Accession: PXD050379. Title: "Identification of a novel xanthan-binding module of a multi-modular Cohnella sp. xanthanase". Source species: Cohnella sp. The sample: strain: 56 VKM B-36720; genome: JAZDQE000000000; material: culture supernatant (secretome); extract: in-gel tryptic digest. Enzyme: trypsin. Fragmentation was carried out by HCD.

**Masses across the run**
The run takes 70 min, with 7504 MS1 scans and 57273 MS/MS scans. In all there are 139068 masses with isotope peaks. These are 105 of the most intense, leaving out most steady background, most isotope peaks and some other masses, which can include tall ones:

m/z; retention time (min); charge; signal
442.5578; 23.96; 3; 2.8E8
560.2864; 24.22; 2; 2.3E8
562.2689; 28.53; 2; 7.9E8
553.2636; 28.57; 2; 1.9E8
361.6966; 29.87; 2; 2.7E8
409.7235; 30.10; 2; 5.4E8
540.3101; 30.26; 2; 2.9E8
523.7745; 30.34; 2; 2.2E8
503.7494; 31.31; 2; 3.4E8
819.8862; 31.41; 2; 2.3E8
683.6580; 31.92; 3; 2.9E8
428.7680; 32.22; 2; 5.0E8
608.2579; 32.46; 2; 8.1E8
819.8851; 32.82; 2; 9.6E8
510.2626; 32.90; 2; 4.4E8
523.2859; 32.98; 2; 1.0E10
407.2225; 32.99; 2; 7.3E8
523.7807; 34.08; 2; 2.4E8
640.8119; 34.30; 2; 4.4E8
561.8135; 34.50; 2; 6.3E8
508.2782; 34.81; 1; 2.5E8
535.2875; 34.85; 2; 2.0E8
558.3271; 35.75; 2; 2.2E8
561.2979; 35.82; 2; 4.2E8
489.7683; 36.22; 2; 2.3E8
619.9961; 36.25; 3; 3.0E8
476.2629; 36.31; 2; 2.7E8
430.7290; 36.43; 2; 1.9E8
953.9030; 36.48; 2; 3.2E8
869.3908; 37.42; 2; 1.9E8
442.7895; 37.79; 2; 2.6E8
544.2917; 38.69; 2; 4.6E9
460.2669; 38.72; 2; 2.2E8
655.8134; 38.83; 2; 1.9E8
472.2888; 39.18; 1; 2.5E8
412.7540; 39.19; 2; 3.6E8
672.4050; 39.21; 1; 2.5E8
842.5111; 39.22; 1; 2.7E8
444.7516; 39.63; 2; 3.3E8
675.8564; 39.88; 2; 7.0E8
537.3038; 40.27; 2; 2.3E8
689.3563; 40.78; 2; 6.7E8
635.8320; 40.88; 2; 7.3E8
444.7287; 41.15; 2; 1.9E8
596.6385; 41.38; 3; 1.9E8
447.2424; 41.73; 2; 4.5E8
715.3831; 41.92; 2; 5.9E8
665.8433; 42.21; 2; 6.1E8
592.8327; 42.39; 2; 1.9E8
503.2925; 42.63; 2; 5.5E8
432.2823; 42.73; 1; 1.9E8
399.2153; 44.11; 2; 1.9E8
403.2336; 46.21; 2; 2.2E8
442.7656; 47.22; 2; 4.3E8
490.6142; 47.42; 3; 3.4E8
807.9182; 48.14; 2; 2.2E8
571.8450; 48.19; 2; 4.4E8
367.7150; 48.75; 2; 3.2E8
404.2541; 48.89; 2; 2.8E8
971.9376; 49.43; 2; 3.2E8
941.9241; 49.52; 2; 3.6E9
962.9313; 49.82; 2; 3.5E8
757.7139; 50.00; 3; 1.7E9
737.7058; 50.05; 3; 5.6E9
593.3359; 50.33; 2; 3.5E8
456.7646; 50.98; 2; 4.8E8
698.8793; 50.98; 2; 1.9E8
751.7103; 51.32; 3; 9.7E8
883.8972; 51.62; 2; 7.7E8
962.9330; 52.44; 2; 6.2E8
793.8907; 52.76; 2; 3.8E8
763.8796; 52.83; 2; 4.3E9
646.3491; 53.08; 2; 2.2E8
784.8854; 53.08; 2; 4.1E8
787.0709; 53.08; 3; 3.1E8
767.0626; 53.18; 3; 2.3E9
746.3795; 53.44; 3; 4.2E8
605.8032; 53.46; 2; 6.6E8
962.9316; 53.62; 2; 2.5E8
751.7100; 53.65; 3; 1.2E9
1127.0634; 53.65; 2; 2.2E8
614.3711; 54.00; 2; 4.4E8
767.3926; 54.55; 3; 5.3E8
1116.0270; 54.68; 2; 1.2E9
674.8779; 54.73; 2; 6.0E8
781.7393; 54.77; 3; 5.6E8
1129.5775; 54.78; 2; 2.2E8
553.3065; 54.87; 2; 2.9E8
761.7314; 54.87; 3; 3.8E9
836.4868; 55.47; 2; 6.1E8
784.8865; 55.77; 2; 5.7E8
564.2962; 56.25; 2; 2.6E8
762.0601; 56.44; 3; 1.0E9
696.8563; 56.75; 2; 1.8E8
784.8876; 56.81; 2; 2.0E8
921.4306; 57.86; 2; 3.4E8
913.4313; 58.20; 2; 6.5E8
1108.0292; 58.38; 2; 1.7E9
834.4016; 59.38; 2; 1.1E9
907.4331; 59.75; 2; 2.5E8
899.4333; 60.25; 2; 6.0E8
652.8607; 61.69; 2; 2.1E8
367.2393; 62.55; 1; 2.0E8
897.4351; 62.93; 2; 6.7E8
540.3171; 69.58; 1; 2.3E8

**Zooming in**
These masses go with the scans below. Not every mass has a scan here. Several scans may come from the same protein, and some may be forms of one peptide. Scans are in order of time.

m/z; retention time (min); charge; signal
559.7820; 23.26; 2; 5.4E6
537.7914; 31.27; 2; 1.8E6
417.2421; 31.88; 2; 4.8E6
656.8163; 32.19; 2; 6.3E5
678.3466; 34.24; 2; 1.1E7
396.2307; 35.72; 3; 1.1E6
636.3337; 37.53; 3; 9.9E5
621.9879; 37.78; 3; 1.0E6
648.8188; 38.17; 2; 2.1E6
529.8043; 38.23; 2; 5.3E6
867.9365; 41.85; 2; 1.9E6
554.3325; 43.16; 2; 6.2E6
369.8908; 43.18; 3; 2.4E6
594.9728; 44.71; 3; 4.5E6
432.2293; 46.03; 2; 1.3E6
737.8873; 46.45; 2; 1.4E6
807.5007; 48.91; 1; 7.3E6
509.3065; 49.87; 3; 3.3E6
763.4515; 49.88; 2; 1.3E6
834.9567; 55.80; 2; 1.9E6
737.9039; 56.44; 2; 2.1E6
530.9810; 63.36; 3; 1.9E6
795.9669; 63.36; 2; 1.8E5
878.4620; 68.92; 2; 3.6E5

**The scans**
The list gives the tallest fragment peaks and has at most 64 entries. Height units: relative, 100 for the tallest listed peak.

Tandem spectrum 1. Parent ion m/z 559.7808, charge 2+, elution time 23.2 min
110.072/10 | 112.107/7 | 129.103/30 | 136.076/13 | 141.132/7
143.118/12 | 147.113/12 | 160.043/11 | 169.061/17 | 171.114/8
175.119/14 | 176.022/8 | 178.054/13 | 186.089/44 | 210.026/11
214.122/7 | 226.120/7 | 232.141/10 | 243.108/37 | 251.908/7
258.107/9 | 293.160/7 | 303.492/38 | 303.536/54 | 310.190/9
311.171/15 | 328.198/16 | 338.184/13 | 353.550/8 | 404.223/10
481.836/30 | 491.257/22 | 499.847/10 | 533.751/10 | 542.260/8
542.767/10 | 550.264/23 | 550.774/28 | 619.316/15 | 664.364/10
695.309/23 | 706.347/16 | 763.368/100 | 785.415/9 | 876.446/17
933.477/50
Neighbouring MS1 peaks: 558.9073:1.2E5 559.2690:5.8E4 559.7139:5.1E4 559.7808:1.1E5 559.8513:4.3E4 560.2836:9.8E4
Sequence: GQGIGSQSATGR
Est. probability: 99%
Protein: Pyruvate kinase (pyk, A0ABT6TFE9, Cohnella hashimotonis)
Peaks accounted for:
y1	175.119
y2	232.141
y4	404.223
y5	491.257
y6	619.316
y7	706.347
y8	763.368
y9	876.446
y10	933.477
b2	186.089
b3	243.108
b2-NH3	169.061
b4-H2O	338.184
precursor-H2O 2+	550.774
int GI-CO	143.118
int GI	171.114

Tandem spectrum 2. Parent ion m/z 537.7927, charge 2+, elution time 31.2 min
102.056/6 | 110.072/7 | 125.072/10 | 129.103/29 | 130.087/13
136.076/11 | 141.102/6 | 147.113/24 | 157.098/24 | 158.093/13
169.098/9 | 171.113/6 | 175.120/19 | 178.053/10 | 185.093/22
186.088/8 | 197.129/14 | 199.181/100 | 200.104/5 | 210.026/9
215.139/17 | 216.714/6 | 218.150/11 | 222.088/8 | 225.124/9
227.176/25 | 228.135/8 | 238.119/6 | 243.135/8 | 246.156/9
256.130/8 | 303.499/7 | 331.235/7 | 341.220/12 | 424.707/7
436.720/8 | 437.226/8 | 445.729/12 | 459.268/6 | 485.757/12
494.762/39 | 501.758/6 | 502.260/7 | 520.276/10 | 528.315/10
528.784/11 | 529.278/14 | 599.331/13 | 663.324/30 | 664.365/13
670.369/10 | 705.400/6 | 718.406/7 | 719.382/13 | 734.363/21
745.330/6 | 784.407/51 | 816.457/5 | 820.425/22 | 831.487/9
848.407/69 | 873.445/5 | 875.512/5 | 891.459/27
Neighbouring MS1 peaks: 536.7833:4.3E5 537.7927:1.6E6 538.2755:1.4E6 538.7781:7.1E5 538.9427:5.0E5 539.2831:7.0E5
Sequence: LINAGM[Oxidation]NVAR
Est. probability: 99%
Protein: Pyruvate kinase (pyk, A0ABT6TFE9, Cohnella hashimotonis)
Peaks accounted for:
y1	175.120
y2	246.156
y4	459.268
y6	663.324
y7	734.363
y8	848.407
y8 2+	424.707
b2	227.176
b3	341.220
y1-NH3	158.093
y6-CH4SO	599.331
y7-CH4SO	670.369
y8-CH4SO	784.407
a2	199.181
precursor-H2O 2+	528.784
precursor-NH3 2+	529.278

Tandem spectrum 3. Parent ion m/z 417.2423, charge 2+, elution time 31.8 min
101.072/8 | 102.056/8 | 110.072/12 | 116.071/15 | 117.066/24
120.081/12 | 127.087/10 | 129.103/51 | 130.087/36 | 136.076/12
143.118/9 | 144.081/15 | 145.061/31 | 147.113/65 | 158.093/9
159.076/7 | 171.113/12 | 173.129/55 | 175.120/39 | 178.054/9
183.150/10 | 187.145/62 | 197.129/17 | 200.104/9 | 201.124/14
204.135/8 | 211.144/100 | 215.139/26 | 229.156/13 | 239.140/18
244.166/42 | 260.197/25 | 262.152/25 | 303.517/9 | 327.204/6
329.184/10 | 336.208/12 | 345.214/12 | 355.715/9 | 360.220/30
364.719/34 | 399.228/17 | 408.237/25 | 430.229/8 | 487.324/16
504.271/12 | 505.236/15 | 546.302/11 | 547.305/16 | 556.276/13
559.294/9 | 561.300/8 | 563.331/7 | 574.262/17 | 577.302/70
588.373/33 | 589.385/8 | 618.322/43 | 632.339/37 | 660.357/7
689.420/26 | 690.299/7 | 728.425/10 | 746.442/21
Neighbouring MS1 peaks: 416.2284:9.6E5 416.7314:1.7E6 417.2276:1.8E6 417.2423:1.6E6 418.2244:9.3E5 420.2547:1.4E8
Sequence: SGTTNLIK
Est. probability: 99%
Protein: Pyruvate kinase (pyk, A0ABT6TFE9, Cohnella hashimotonis)
Peaks accounted for:
y1	147.113
y2	260.197
y4	487.324
y4 2+	244.166
y5	588.373
y6	689.420
y6 2+	345.214
y7	746.442
b2	145.061
y1-H2O	129.103
y1-NH3	130.087
y6-H2O 2+	336.208
y7-H2O	728.425
y7-H2O 2+	364.719
b6-H2O	556.276
a2	117.066
precursor-H2O 2+	408.237
int TNL	329.184
int TTNL	430.229

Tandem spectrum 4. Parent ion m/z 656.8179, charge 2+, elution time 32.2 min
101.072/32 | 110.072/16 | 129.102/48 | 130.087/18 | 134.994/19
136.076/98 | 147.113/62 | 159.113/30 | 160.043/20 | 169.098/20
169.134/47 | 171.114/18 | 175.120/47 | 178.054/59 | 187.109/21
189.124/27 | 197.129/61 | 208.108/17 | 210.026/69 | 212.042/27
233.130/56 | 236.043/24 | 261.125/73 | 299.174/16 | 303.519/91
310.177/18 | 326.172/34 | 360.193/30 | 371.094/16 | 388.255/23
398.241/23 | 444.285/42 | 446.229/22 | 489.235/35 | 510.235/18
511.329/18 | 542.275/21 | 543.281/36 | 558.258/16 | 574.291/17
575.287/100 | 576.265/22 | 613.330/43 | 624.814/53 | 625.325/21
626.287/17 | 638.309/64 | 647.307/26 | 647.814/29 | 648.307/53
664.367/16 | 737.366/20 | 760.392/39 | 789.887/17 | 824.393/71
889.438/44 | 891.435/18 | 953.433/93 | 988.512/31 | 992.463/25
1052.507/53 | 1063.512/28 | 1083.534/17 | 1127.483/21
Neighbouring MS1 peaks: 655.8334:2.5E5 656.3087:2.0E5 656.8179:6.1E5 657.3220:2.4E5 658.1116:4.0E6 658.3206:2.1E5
Sequence: YPVESVQTM[Oxidation]SR
Est. probability: 99%
Protein: Pyruvate kinase (pyk, A0ABT6TFE9, Cohnella hashimotonis)
Peaks accounted for:
y1	175.120
y4	510.235
y6	737.366
y7	824.393
y8	953.433
y9	1052.507
y10 2+	575.287
b2	261.125
b3	360.193
b4	489.235
b5	576.265
y5-CH4SO	574.291
y7-CH4SO	760.392
y8-CH4SO	889.438
y9-CH4SO	988.512
y10-CH4SO 2+	543.281
b5-H2O	558.258
a2	233.130
precursor-CH4SO 2+	624.814
precursor-H2O 2+	647.814
precursor-NH3 2+	648.307
int PVE	326.172
Q immonium	101.072
Y immonium	136.076

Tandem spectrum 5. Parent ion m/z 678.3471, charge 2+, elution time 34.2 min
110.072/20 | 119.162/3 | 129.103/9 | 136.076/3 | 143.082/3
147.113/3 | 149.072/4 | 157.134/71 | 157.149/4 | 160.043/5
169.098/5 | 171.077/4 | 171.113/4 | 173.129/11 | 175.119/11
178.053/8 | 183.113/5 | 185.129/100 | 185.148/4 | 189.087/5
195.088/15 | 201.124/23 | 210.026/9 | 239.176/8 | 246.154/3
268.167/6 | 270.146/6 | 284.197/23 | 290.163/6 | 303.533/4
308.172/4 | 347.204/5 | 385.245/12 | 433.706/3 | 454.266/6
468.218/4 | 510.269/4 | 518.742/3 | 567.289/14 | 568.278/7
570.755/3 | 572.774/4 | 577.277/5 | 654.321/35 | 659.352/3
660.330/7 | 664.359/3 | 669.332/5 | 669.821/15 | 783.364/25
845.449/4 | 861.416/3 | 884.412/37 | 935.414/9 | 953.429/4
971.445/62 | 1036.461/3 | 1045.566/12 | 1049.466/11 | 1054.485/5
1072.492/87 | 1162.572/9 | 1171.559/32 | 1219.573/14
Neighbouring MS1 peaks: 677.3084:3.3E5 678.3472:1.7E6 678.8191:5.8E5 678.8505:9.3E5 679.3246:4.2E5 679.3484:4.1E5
Sequence: AIVTSTESGYTAR
Est. probability: 99%
Protein: Pyruvate kinase (pyk, A0ABT6TFE9, Cohnella hashimotonis)
Peaks accounted for:
y1	175.119
y2	246.154
y3	347.204
y4	510.269
y5	567.289
y6	654.321
y7	783.364
y8	884.412
y9	971.445
y10	1072.492
y11	1171.559
b2	185.129
b3	284.197
b4	385.245
y8-H2O 2+	433.706
y9-H2O	953.429
y10-H2O	1054.485
y11-H2O 2+	577.277
b5-H2O	454.266
a2	157.134
int TS-H2O	171.077
int VT-CO	173.129
int VT-H2O	183.113
int TS	189.087
int VT	201.124
Y immonium	136.076

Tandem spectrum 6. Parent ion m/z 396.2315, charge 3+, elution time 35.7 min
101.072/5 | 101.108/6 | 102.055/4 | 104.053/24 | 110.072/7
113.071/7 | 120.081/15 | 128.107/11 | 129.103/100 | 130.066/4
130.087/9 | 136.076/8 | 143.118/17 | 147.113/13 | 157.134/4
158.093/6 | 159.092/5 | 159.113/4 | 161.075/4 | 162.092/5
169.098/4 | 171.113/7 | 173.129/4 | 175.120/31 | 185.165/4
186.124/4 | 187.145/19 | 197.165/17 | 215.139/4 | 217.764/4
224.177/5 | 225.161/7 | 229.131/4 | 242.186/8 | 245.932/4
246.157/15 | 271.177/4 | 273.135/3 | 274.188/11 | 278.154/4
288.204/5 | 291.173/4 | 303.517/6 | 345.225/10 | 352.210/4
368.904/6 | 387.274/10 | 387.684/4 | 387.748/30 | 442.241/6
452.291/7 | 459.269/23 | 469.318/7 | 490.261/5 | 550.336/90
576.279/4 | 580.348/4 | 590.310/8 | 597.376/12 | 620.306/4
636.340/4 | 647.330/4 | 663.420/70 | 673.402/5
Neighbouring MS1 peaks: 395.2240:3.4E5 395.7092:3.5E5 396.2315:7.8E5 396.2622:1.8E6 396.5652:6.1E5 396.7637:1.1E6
Compared with scan 2, the neutral mass is about 112.10 Da heavier. Recurring here: that scan's y1, y2 and y4.
Sequence: KLINAGMNVAR
Est. probability: 99%
Protein: Pyruvate kinase (pyk, A0ABT6TFE9, Cohnella hashimotonis)
Peaks accounted for:
y1	175.120
y2	246.157
y3	345.225
y4	459.269
y5	590.310
y6	647.330
b2	242.186
b4	469.318
b6	597.376
y1-NH3	158.093
y2-NH3	229.131
y4-NH3	442.241
b2-H2O	224.177
b2-NH3	225.161
b4-NH3	452.291
b6-NH3	580.348
a1	101.108
M immonium	104.053

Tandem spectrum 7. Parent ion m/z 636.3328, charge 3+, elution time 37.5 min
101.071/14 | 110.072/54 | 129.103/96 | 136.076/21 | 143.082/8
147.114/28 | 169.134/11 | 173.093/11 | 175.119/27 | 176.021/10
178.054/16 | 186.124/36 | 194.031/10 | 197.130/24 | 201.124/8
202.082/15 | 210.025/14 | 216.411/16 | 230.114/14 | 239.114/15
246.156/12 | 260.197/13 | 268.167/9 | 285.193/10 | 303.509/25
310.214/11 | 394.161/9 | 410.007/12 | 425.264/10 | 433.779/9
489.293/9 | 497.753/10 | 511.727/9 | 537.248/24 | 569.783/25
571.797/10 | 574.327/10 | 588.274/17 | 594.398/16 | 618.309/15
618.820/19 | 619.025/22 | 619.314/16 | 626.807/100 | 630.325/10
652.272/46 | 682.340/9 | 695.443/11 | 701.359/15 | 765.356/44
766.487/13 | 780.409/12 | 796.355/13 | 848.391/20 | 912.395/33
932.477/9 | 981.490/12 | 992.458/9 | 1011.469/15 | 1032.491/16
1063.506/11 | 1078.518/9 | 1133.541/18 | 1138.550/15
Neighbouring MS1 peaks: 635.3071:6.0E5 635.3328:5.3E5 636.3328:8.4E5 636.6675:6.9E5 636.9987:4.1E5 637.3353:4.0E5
Sequence: VGKPVITATQM[Oxidation]LDSM[Oxidation]QR
Est. probability: 99%
Protein: Pyruvate kinase (pyk, A0ABT6TFE9, Cohnella hashimotonis)
Peaks accounted for:
y1	175.119
y4	537.248
y5	652.272
y6	765.356
y7	912.395
b3	285.193
b6	594.398
b7	695.443
b8	766.487
y5-CH4SO	588.274
y6-CH4SO	701.359
y7-CH4SO	848.391
y8-H2O 2+	511.727
b3-NH3	268.167
b9-H2O 2+	425.264
b10-H2O 2+	489.293
a2	129.103
precursor-H2O 3+	630.325
int PVI	310.214
Q immonium	101.071

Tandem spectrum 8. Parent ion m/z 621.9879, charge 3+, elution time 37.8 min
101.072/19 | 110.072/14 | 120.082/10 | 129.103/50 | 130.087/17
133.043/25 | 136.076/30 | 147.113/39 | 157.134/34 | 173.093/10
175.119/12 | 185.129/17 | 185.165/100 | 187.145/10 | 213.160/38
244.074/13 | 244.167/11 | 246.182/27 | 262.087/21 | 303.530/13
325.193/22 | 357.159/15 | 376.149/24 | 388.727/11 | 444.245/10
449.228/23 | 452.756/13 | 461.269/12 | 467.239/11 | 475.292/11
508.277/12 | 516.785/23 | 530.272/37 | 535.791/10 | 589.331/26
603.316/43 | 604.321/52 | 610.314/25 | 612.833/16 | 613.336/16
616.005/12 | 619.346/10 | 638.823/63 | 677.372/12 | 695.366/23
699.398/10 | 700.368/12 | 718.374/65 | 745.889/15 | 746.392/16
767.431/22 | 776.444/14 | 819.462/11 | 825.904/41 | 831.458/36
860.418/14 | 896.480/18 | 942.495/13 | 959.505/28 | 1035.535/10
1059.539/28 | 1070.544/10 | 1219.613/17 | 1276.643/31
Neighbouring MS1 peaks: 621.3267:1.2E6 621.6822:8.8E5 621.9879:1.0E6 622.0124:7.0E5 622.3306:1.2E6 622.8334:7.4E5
Sequence: IVC[Carbamidomethyl]TIGPSSESLENTKK isolated at M+1
Est. probability: 90%
Protein: Pyruvate kinase (pyk, A0ABT6TFE9, Cohnella hashimotonis)
Peaks accounted for:
y1	147.113
y5	619.346
y7	819.462
y9	1035.535
y11	1219.613
y11 2+	610.314
y12	1276.643
y12 2+	638.823
y13 2+	695.366
y14 2+	745.889
y15 2+	825.904
b2	213.160
y1-H2O	129.103
y1-NH3	130.087
a2	185.165
C(cam) immonium	133.043
y14 2+ M+1	746.392

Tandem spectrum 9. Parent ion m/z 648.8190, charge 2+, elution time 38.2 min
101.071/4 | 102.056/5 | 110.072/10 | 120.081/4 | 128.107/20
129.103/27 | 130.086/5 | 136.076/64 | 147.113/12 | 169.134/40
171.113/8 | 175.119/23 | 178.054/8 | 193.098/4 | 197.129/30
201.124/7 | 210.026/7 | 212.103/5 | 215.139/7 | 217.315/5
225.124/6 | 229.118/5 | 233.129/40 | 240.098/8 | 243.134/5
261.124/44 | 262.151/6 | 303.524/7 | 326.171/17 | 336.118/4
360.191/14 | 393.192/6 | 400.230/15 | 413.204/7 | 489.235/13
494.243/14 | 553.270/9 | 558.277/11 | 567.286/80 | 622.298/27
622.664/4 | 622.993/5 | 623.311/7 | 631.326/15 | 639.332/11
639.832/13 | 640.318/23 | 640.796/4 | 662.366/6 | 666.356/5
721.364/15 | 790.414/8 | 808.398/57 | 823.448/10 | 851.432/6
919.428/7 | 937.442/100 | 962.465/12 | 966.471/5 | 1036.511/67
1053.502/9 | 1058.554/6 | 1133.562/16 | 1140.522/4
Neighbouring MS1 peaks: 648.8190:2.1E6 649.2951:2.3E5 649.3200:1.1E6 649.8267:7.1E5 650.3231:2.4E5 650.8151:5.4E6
Relative to scan 4, the neutral mass is about 16.00 Da lighter. Recurring here: scan 4's b2, b3, b4 and y1. Moved by the same mass: that scan's y4 to 494.243, y6 to 721.364, y7 to 808.398, y8 to 937.442, y9 to 1036.511.
Sequence: YPVESVQTMSR
Est. probability: 99%
Protein: Pyruvate kinase (pyk, A0ABT6TFE9, Cohnella hashimotonis)
Peaks accounted for:
y1	175.119
y2	262.151
y3	393.192
y4	494.243
y5	622.298
y6	721.364
y7	808.398
y8	937.442
y9	1036.511
y10	1133.562
y10 2+	567.286
b2	261.124
b3	360.191
b4	489.235
y8-H2O	919.428
y10-H2O 2+	558.277
a2	233.129
int PV-CO	169.134
int PV	197.129
int VE-CO	201.124
int VE	229.118
int PVE	326.171
int PVES	413.204
Q immonium	101.071
E immonium	102.056
Y immonium	136.076

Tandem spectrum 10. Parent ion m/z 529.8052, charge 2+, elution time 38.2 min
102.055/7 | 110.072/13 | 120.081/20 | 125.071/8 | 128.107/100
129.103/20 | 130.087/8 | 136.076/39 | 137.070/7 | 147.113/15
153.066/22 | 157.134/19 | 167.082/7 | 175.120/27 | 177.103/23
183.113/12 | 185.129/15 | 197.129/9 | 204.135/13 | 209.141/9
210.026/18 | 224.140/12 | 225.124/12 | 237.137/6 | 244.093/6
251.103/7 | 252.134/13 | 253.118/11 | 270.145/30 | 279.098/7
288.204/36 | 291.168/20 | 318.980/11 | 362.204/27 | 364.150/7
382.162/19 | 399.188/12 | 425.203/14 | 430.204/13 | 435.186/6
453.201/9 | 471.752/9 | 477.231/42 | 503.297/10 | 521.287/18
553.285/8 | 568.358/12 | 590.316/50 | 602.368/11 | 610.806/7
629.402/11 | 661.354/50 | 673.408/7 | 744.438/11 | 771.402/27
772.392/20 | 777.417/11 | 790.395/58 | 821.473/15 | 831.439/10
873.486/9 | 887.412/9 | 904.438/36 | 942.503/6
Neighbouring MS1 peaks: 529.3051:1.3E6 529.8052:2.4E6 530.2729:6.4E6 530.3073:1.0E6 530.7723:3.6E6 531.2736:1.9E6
Sequence: RASDVLEIR
Est. probability: 90%
Protein: Pyruvate kinase (pyk, A0ABT6TFE9, Cohnella hashimotonis)
Peaks accounted for:
y1	175.120
y2	288.204
y5	629.402
y6	744.438
b4	430.204
b7	771.402
precursor-NH3 2+	521.287
E immonium	102.055

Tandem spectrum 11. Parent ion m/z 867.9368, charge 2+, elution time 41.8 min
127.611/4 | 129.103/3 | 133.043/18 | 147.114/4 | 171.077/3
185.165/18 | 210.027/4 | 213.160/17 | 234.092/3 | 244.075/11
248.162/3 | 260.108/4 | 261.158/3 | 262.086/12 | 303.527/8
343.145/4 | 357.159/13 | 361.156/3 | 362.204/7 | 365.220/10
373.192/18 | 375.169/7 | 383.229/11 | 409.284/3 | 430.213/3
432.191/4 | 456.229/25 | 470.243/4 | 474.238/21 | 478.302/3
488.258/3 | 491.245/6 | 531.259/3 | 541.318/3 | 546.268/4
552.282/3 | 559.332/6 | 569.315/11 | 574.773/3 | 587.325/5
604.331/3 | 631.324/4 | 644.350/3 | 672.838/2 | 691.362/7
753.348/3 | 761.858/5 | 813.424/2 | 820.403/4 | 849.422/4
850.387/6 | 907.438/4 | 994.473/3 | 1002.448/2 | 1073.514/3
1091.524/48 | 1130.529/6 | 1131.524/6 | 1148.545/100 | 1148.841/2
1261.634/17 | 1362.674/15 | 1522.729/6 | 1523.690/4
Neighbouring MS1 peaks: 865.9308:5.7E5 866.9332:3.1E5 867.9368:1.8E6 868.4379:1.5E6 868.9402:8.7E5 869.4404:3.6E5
Sequence: IVC[Carbamidomethyl]TIGPSSESLENTK
Est. probability: 99%
Protein: Pyruvate kinase (pyk, A0ABT6TFE9, Cohnella hashimotonis)
Peaks accounted for:
y1	147.114
y2	248.162
y3	362.204
y4	491.245
y5	604.331
y6	691.362
y7	820.403
y8	907.438
y9	994.473
y10	1091.524
y10 2+	546.268
y11	1148.545
y11 2+	574.773
y12	1261.634
y12 2+	631.324
y13	1362.674
y14	1522.729
y14 2+	761.858
b2	213.160
b3	373.192
b4	474.238
b5	587.325
b6	644.350
b11	1131.524
y1-H2O	129.103
y10-H2O	1073.514
y11-H2O	1130.529
y13-H2O 2+	672.838
y14-NH3 2+	753.348
b4-H2O	456.229
b5-H2O	569.315
a2	185.165
a5	559.332
int C[Carbamidomethyl]T-CO	234.092
int C[Carbamidomethyl]T-H2O	244.075
int VC[Carbamidomethyl]	260.108
int C[Carbamidomethyl]T	262.086
int VC[Carbamidomethyl]T-H2O	343.145
int C[Carbamidomethyl]TI-H2O	357.159
int VC[Carbamidomethyl]T	361.156
int C[Carbamidomethyl]TI	375.169
int C[Carbamidomethyl]TIG	432.191
C(cam) immonium	133.043

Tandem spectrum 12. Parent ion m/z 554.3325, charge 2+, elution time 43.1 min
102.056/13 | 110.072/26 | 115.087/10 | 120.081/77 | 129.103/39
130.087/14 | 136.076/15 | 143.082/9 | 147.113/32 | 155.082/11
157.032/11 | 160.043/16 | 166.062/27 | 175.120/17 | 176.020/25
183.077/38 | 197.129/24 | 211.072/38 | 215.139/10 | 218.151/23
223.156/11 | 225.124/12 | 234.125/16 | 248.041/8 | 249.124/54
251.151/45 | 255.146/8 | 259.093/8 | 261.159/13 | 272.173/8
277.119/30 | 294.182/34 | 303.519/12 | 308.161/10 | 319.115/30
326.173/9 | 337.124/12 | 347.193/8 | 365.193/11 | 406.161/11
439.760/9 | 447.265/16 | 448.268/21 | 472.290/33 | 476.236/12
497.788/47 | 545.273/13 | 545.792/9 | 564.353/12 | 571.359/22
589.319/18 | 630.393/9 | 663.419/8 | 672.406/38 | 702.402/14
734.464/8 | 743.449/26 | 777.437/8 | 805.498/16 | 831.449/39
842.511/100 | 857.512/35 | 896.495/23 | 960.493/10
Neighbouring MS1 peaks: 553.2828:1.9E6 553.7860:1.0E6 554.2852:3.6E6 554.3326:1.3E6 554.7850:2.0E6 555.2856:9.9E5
Sequence: IHNIGELIAK
Est. probability: 99%
Protein: Pyruvate kinase (pyk, A0ABT6TFE9, Cohnella hashimotonis)
Peaks accounted for:
y1	147.113
y2	218.151
y8	857.512
y9 2+	497.788
b2	251.151
b3	365.193
y1-H2O	129.103
y1-NH3	130.087
a2	223.156
E immonium	102.056
H immonium	110.072

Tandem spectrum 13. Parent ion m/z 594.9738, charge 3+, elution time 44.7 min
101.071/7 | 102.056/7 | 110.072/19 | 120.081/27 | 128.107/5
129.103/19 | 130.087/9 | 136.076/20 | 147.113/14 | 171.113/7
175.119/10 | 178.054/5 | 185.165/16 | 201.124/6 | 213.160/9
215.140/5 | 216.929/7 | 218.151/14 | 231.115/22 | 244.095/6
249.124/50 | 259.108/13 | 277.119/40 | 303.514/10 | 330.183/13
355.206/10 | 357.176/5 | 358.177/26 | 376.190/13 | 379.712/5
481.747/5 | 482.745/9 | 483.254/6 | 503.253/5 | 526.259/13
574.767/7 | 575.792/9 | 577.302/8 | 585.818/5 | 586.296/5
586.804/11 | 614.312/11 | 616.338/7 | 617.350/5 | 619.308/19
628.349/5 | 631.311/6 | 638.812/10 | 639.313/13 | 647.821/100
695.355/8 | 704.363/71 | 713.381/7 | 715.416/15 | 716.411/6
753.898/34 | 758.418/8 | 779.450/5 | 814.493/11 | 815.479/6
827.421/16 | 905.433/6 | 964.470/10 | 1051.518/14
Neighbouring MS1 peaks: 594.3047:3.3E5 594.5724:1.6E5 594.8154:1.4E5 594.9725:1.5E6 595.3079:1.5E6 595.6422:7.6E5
Sequence: EFVLGSVSHNVMQHAK
Est. probability: 99%
Protein: Universal stress protein (KB449_12130, A0ABT6TG41, Cohnella hashimotonis)
Peaks accounted for:
y1	147.113
y2	218.151
y3	355.206
y5	614.312
y6	713.381
y7	827.421
y8	964.470
y8 2+	482.745
y9	1051.518
y9 2+	526.259
y10 2+	575.792
y11 2+	619.308
y12 2+	647.821
y13 2+	704.363
y14 2+	753.898
b2	277.119
b3	376.190
y1-H2O	129.103
y1-NH3	130.087
y2-NH3	201.124
y12-H2O 2+	638.812
y12-NH3 2+	639.313
y13-H2O 2+	695.355
b2-H2O	259.108
b3-H2O	358.177
a1	102.056
a2	249.124
int LG	171.113
int VL-CO	185.165
int VL	213.160
int VM	231.115
Q immonium	101.071
H immonium	110.072
F immonium	120.081

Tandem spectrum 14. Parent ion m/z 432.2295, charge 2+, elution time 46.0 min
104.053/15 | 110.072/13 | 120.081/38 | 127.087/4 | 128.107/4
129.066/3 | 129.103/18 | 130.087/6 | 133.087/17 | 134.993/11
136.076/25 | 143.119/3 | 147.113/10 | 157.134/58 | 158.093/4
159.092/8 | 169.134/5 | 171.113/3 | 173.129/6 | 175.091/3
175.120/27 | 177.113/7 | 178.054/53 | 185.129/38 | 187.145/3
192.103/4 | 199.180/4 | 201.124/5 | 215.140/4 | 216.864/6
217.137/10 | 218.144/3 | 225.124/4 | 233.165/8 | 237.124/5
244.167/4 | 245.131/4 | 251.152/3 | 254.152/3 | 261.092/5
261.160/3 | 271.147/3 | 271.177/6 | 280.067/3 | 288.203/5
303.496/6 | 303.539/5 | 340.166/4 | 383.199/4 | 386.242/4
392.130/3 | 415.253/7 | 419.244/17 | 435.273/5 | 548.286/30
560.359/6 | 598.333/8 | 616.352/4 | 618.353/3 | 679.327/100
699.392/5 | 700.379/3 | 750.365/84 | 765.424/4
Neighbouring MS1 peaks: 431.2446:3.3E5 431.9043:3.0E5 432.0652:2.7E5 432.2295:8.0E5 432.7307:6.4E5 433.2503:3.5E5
Sequence: IAMEMLR
Est. probability: 99%
Protein: DNA gyrase subunit A (gyrA, A0ABT6TTE2, Cohnella hashimotonis)
Peaks accounted for:
y1	175.120
y2	288.203
y3	419.244
y4	548.286
y5	679.327
y5 2+	340.166
y6	750.365
b2	185.129
y1-NH3	158.093
y2-NH3	271.177
a2	157.134
int ML-CO	217.137
int ML	245.131
int ME	261.092
int MEM	392.130
M immonium	104.053

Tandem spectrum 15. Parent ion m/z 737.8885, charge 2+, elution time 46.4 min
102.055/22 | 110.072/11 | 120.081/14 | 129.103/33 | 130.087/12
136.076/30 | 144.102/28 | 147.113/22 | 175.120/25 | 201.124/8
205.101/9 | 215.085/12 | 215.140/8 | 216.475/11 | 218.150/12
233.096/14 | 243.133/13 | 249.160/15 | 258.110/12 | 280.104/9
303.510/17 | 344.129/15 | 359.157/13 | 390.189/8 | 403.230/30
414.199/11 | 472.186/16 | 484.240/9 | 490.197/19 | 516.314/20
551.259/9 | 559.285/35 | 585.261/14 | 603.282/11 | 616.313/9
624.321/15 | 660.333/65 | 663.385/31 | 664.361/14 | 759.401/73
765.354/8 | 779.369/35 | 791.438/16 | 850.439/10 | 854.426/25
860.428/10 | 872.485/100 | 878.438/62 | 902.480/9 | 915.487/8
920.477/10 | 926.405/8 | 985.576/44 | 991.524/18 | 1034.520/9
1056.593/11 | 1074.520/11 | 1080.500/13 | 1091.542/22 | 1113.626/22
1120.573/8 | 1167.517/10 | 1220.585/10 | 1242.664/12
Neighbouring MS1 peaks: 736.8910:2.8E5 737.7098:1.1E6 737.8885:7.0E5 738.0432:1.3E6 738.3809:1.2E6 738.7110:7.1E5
Sequence: MTEGAILVTPATDR
Est. probability: 99%
Protein: Pyruvate kinase (pyk, A0ABT6TFE9, Cohnella hashimotonis)
Peaks accounted for:
y1	175.120
y5	559.285
y6	660.333
y7	759.401
y8	872.485
y9	985.576
y11	1113.626
y12	1242.664
b2	233.096
b5	490.197
b6	603.282
b2-H2O	215.085
b3-H2O	344.129
b5-H2O	472.186
a2	205.101
int EGA	258.110
int TEGA	359.157
E immonium	102.055

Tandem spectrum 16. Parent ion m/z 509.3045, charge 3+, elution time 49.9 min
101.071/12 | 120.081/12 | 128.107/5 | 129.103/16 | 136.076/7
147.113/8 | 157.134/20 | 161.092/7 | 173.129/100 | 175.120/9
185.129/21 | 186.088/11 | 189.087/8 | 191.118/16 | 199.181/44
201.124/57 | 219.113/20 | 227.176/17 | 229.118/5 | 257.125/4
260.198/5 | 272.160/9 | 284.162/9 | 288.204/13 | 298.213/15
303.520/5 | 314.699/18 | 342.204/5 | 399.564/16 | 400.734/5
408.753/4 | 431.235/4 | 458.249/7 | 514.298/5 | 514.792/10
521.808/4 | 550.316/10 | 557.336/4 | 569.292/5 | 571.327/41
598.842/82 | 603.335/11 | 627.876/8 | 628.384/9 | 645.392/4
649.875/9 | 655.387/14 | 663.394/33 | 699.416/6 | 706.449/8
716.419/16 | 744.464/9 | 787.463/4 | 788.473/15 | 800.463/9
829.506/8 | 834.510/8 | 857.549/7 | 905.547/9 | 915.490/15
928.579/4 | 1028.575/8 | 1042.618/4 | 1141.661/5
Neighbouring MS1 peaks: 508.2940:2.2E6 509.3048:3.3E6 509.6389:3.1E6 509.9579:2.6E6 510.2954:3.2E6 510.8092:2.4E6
Sequence: TVAILLDTKGPEIR
Est. probability: 99%
Protein: Pyruvate kinase (pyk, A0ABT6TFE9, Cohnella hashimotonis)
Peaks accounted for:
y1	175.120
y2	288.204
y4	514.298
y5	571.327
y6	699.416
y7	800.463
y7 2+	400.734
y8	915.490
y8 2+	458.249
y9	1028.575
y9 2+	514.792
y10	1141.661
y11 2+	627.876
y12 2+	663.394
b2	201.124
b3	272.160
a2	173.129
int AIL	298.213
int LLD	342.204
y11 2+ M+1	628.384

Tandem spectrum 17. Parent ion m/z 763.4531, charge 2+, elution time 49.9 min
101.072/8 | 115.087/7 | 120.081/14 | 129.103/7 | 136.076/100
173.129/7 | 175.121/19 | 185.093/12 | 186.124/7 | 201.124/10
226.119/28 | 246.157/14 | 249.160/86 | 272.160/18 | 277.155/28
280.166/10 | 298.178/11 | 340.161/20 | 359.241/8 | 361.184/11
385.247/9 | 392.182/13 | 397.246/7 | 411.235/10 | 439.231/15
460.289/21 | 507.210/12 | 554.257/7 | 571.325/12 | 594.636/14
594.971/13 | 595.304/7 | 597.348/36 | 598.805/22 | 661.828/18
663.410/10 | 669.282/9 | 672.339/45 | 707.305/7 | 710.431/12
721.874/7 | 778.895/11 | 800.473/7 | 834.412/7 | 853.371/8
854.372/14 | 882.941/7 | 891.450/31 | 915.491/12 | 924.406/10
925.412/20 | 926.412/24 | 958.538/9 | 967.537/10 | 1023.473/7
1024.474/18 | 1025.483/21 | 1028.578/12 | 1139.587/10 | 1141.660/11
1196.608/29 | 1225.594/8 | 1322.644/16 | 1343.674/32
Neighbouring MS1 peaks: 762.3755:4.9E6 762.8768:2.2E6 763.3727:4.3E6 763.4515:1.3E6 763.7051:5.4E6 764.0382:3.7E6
Same neutral mass as scan 16, in a different charge state and at about the same time. Shared peaks include scan 16's b2, b3, y1, y5, y7, y8, y9 and y10.
Sequence: TVAILLDTKGPEIR
Est. probability: 90%
Protein: Pyruvate kinase (pyk, A0ABT6TFE9, Cohnella hashimotonis)
Peaks accounted for:
y1	175.121
y5	571.325
y7	800.473
y8	915.491
y9	1028.578
y10	1141.660
b2	201.124
b3	272.160
b4	385.247
a2	173.129

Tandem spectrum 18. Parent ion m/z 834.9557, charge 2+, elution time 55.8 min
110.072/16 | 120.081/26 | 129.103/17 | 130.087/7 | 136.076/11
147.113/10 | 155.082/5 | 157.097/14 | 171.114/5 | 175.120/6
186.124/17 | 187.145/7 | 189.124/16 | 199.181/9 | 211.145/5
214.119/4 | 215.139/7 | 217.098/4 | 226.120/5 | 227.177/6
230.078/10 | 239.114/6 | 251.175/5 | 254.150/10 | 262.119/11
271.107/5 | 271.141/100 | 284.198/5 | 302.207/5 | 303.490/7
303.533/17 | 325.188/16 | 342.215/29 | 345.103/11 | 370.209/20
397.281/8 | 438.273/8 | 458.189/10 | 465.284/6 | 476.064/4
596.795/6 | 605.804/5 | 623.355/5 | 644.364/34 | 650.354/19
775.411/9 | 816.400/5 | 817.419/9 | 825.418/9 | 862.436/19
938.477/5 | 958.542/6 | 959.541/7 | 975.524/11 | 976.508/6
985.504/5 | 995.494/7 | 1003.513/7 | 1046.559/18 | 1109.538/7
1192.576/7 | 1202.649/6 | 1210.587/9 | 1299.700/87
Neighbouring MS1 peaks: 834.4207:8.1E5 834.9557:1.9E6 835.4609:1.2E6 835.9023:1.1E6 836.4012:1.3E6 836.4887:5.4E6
Sequence: GVNVPGVAISMPGLTEK
Est. probability: 50%
Other candidates: GVNVPGVAISMPGITEK [50%]
Leucine and isoleucine cannot be told apart here.
Protein: Pyruvate kinase (pyk, A0ABT6TFE9, Cohnella hashimotonis)
Peaks accounted for (best match):
y1	147.113
y6	644.364
y7	775.411
y8	862.436
y9	975.524
y10	1046.559
y12	1202.649
y13	1299.700
y13 2+	650.354
b2	157.097
b3	271.141
b4	370.209
b7	623.355
y1-NH3	130.087
a2	129.103
a4	342.215
int PG	155.082
int VA	171.114
int VN-CO	186.124
int LT-CO	187.145
int VN	214.119
int LT	215.139
int VPG	254.150
int VAI	284.198
int PGVA	325.188
int PGVAI	438.273

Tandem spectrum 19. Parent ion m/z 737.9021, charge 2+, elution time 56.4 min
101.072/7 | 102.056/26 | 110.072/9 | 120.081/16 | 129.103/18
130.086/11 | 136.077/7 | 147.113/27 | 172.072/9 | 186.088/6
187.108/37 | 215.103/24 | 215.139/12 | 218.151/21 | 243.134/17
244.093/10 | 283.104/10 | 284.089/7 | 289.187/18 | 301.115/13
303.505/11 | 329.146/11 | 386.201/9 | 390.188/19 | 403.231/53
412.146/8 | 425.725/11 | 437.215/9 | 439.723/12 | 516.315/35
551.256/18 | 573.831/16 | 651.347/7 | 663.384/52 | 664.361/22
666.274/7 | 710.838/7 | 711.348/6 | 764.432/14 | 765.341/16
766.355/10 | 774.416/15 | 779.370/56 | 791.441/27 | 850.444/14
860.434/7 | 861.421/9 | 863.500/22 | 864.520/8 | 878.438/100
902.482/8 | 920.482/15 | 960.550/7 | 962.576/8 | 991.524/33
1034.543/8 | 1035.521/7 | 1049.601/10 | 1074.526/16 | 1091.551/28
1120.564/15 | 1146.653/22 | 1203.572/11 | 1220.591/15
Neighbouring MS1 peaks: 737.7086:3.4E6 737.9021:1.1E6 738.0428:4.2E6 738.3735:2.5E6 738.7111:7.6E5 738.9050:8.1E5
Sequence: DVNPSVVLNNLYK
Est. probability: 99%
Protein: DNA gyrase subunit A (gyrA, A0ABT6TTE2, Cohnella hashimotonis)
Peaks accounted for:
y1	147.113
y5	651.347
y6	764.432
y7	863.500
y8	962.576
y9	1049.601
y10	1146.653
y10 2+	573.831
b2	215.103
b3	329.146
y1-H2O	129.103
y1-NH3	130.086
b9-H2O	920.482
b10-NH3	1035.521
a2	187.108
Y immonium	136.077
Probably mixed in: LGEHNIDVLEGNEQFINAAK, charge 3, m/z 737.71; its peaks: y2 218.151, y3 289.187, y4 403.231, b4 437.215, y5 516.315, b5 551.256, y6 663.384, b7 779.370, y7 791.441, b8 878.438, b9 991.524, y10 1091.551, b10 1120.564, y11 1220.591

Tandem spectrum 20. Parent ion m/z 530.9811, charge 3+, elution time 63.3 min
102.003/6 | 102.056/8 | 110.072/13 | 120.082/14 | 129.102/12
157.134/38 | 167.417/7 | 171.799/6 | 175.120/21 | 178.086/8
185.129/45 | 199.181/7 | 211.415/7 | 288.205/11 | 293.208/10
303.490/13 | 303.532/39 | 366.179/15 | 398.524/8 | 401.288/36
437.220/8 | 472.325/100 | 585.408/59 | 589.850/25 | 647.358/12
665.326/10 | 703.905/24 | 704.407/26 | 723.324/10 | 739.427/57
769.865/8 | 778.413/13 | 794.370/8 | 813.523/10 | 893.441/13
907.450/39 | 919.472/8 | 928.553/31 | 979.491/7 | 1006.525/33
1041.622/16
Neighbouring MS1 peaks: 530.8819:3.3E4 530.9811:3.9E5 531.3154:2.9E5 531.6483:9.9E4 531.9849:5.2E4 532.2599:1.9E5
Sequence: IALDHLDEVIALIR
Est. probability: 99%
Protein: DNA gyrase subunit A (gyrA, A0ABT6TTE2, Cohnella hashimotonis)
Peaks accounted for:
y1	175.120
y2	288.205
y3	401.288
y4	472.325
y5	585.408
y5 2+	293.208
y7	813.523
y8	928.553
y9	1041.622
y10 2+	589.850
y11 2+	647.358
y12 2+	703.905
y13 2+	739.427
b2	185.129
b7	778.413
b8	907.450
b9	1006.525
a2	157.134
int LDH	366.179
E immonium	102.056
H immonium	110.072
y12 2+ M+1	704.407

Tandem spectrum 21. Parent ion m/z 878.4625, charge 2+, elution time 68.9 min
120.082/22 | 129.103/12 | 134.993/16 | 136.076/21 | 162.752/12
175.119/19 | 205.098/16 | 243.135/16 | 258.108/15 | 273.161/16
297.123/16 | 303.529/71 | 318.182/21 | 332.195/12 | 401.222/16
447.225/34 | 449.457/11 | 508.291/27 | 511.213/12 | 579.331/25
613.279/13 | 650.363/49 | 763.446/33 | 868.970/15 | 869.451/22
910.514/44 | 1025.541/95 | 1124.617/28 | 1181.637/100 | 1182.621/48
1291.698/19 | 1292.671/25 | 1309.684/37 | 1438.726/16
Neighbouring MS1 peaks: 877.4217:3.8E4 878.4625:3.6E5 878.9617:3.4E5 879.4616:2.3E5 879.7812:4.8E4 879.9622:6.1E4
Sequence: FGIEQGVDFIAASFVR
Est. probability: 99%
Protein: Pyruvate kinase (pyk, A0ABT6TFE9, Cohnella hashimotonis)
Peaks accounted for:
y1	175.119
y4	508.291
y5	579.331
y6	650.363
y7	763.446
y8	910.514
y9	1025.541
y10	1124.617
y11	1181.637
y12	1309.684
y13	1438.726
b2	205.098
b3	318.182
b4	447.225
y12-H2O	1291.698
y12-NH3	1292.671
precursor-H2O 2+	869.451
int IE	243.135
int EQ	258.108
int FIA	332.195
F immonium	120.082

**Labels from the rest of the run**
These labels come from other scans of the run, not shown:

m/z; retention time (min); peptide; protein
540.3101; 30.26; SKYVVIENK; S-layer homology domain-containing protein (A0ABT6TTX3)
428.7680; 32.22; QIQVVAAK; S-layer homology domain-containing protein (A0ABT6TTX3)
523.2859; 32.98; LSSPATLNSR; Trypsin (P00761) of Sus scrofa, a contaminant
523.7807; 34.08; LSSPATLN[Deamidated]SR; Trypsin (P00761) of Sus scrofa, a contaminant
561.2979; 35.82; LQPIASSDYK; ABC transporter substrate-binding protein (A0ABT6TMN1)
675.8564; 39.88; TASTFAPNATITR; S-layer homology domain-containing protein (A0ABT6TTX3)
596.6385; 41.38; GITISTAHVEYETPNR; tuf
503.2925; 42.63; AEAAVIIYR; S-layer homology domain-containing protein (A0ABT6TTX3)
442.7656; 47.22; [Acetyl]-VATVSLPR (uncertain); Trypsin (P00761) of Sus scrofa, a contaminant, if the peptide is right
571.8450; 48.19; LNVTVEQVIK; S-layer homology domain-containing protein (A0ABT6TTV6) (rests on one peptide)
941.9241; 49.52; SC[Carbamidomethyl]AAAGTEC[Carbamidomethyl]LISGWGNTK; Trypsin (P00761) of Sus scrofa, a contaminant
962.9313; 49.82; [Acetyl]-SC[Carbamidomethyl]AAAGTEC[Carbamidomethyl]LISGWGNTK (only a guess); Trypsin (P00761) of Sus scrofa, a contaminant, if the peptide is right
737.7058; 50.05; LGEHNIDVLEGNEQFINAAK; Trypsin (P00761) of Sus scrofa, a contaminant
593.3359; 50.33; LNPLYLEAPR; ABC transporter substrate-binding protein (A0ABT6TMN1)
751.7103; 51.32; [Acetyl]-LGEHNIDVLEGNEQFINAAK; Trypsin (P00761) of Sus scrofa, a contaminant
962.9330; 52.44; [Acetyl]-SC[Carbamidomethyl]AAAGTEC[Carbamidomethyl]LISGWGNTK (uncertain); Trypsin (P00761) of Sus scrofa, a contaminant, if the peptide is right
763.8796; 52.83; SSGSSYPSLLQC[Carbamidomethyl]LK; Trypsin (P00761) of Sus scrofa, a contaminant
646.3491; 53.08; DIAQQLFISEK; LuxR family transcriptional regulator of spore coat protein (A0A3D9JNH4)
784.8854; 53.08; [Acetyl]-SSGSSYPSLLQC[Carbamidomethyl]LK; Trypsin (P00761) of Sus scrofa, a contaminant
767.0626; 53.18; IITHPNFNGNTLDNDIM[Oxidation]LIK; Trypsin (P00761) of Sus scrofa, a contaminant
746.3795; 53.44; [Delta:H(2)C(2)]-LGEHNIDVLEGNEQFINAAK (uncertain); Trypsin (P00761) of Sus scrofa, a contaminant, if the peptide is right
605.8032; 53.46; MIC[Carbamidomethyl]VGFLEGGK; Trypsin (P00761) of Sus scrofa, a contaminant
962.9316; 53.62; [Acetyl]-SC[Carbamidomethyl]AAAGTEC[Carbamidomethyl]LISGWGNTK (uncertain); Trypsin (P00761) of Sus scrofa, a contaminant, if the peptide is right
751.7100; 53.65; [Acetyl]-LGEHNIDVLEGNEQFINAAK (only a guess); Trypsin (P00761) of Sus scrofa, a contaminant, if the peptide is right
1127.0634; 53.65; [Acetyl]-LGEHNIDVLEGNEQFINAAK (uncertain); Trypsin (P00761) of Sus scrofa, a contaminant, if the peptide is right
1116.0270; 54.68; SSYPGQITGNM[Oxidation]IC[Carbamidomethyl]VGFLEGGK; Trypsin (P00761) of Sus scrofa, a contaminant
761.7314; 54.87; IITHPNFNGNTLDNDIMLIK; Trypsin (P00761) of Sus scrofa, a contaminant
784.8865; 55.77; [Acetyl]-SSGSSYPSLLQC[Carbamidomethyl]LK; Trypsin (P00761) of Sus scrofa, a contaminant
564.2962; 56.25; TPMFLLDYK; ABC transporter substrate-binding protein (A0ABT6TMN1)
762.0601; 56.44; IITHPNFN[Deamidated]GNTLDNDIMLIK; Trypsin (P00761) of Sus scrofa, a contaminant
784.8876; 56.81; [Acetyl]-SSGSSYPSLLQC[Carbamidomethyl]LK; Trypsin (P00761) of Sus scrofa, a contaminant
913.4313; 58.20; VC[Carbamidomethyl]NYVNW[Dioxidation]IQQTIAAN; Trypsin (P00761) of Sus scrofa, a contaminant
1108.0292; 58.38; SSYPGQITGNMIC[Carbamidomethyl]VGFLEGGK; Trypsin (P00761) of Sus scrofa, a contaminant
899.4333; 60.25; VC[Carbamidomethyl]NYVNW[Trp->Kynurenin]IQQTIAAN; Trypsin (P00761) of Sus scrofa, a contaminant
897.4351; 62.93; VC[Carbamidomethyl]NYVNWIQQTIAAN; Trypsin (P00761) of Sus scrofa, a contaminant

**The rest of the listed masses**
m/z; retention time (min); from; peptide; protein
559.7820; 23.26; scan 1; GQGIGSQSATGR; pyk
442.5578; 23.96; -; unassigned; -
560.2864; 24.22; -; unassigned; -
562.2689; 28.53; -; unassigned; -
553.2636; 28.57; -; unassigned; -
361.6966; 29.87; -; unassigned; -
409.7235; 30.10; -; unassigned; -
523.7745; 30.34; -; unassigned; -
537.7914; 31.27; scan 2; LINAGM[Oxidation]NVAR; pyk
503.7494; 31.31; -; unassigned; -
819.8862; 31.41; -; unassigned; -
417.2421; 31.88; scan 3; SGTTNLIK; pyk
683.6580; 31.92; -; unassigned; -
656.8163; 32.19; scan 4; YPVESVQTM[Oxidation]SR; pyk
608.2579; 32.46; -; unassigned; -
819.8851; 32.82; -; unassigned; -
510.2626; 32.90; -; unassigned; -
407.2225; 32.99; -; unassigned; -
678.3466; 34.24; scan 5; AIVTSTESGYTAR; pyk
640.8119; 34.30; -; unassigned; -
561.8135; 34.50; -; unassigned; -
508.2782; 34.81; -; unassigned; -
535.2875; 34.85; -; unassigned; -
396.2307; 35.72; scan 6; KLINAGMNVAR; pyk
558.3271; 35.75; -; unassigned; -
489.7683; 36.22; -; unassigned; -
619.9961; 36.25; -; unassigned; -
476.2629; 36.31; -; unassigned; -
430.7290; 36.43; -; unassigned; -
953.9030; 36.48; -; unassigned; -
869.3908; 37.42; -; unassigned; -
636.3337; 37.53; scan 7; VGKPVITATQM[Oxidation]LDSM[Oxidation]QR; pyk
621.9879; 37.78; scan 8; IVC[Carbamidomethyl]TIGPSSESLENTKK isolated at M+1; pyk
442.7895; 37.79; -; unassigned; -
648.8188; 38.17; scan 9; YPVESVQTMSR; pyk
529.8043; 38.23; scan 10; RASDVLEIR; pyk
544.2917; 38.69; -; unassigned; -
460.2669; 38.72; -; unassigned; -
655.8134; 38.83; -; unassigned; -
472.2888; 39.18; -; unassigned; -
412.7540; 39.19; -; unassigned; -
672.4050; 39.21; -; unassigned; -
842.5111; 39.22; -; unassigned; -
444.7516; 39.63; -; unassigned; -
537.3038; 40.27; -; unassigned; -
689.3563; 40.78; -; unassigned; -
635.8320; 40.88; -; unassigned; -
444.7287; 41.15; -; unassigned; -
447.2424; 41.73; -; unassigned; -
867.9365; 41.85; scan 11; IVC[Carbamidomethyl]TIGPSSESLENTK; pyk
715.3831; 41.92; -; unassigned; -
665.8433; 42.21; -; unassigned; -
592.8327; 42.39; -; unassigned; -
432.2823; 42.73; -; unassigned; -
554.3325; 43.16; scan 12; IHNIGELIAK; pyk
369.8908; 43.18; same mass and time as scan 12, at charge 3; IHNIGELIAK; pyk
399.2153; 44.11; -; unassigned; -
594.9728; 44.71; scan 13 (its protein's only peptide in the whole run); EFVLGSVSHNVMQHAK; Universal stress protein (A0ABT6TG41) (rests on one peptide)
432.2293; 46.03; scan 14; IAMEMLR; gyrA
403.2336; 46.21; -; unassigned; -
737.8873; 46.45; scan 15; MTEGAILVTPATDR; pyk
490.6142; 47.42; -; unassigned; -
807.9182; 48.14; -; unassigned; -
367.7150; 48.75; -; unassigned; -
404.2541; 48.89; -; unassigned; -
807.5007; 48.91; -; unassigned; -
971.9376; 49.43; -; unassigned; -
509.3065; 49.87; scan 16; TVAILLDTKGPEIR; pyk
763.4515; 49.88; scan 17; TVAILLDTKGPEIR; pyk
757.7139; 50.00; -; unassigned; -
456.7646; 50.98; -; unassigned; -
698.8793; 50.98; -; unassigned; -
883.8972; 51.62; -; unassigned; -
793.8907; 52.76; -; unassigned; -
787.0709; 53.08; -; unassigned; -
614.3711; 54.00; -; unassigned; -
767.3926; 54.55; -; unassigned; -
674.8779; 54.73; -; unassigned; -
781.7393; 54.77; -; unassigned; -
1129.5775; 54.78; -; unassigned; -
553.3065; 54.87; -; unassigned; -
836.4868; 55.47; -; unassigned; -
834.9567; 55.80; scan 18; GVNVPGVAISMPGLTEK (I or L uncertain); pyk
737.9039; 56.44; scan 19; DVNPSVVLNNLYK; gyrA
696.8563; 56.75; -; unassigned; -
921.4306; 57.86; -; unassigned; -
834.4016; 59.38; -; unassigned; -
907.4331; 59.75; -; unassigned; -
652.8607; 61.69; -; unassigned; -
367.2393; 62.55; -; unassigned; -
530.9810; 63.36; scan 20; IALDHLDEVIALIR; gyrA
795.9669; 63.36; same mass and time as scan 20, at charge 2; IALDHLDEVIALIR; gyrA
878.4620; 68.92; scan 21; FGIEQGVDFIAASFVR; pyk
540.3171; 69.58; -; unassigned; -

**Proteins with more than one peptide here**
- Scans 1, 2, 3, 4, 5, 6, 7, 8, 9, 10, 11, 12, 15, 16, 17, 18 and 21: 15 peptides of Pyruvate kinase (pyk, A0ABT6TFE9, Cohnella hashimotonis). These scans cover residues 6-32, 60-73, 155-171, 178-202, 268-284, 318-328, 373-385, 460-489 and 503-516 of its 584 residues.
- Scans 14, 19 and 20: 3 peptides of DNA gyrase subunit A (gyrA, A0ABT6TTE2, Cohnella hashimotonis). These scans cover residues 131-137, 309-321 and 384-397 of its 837 residues.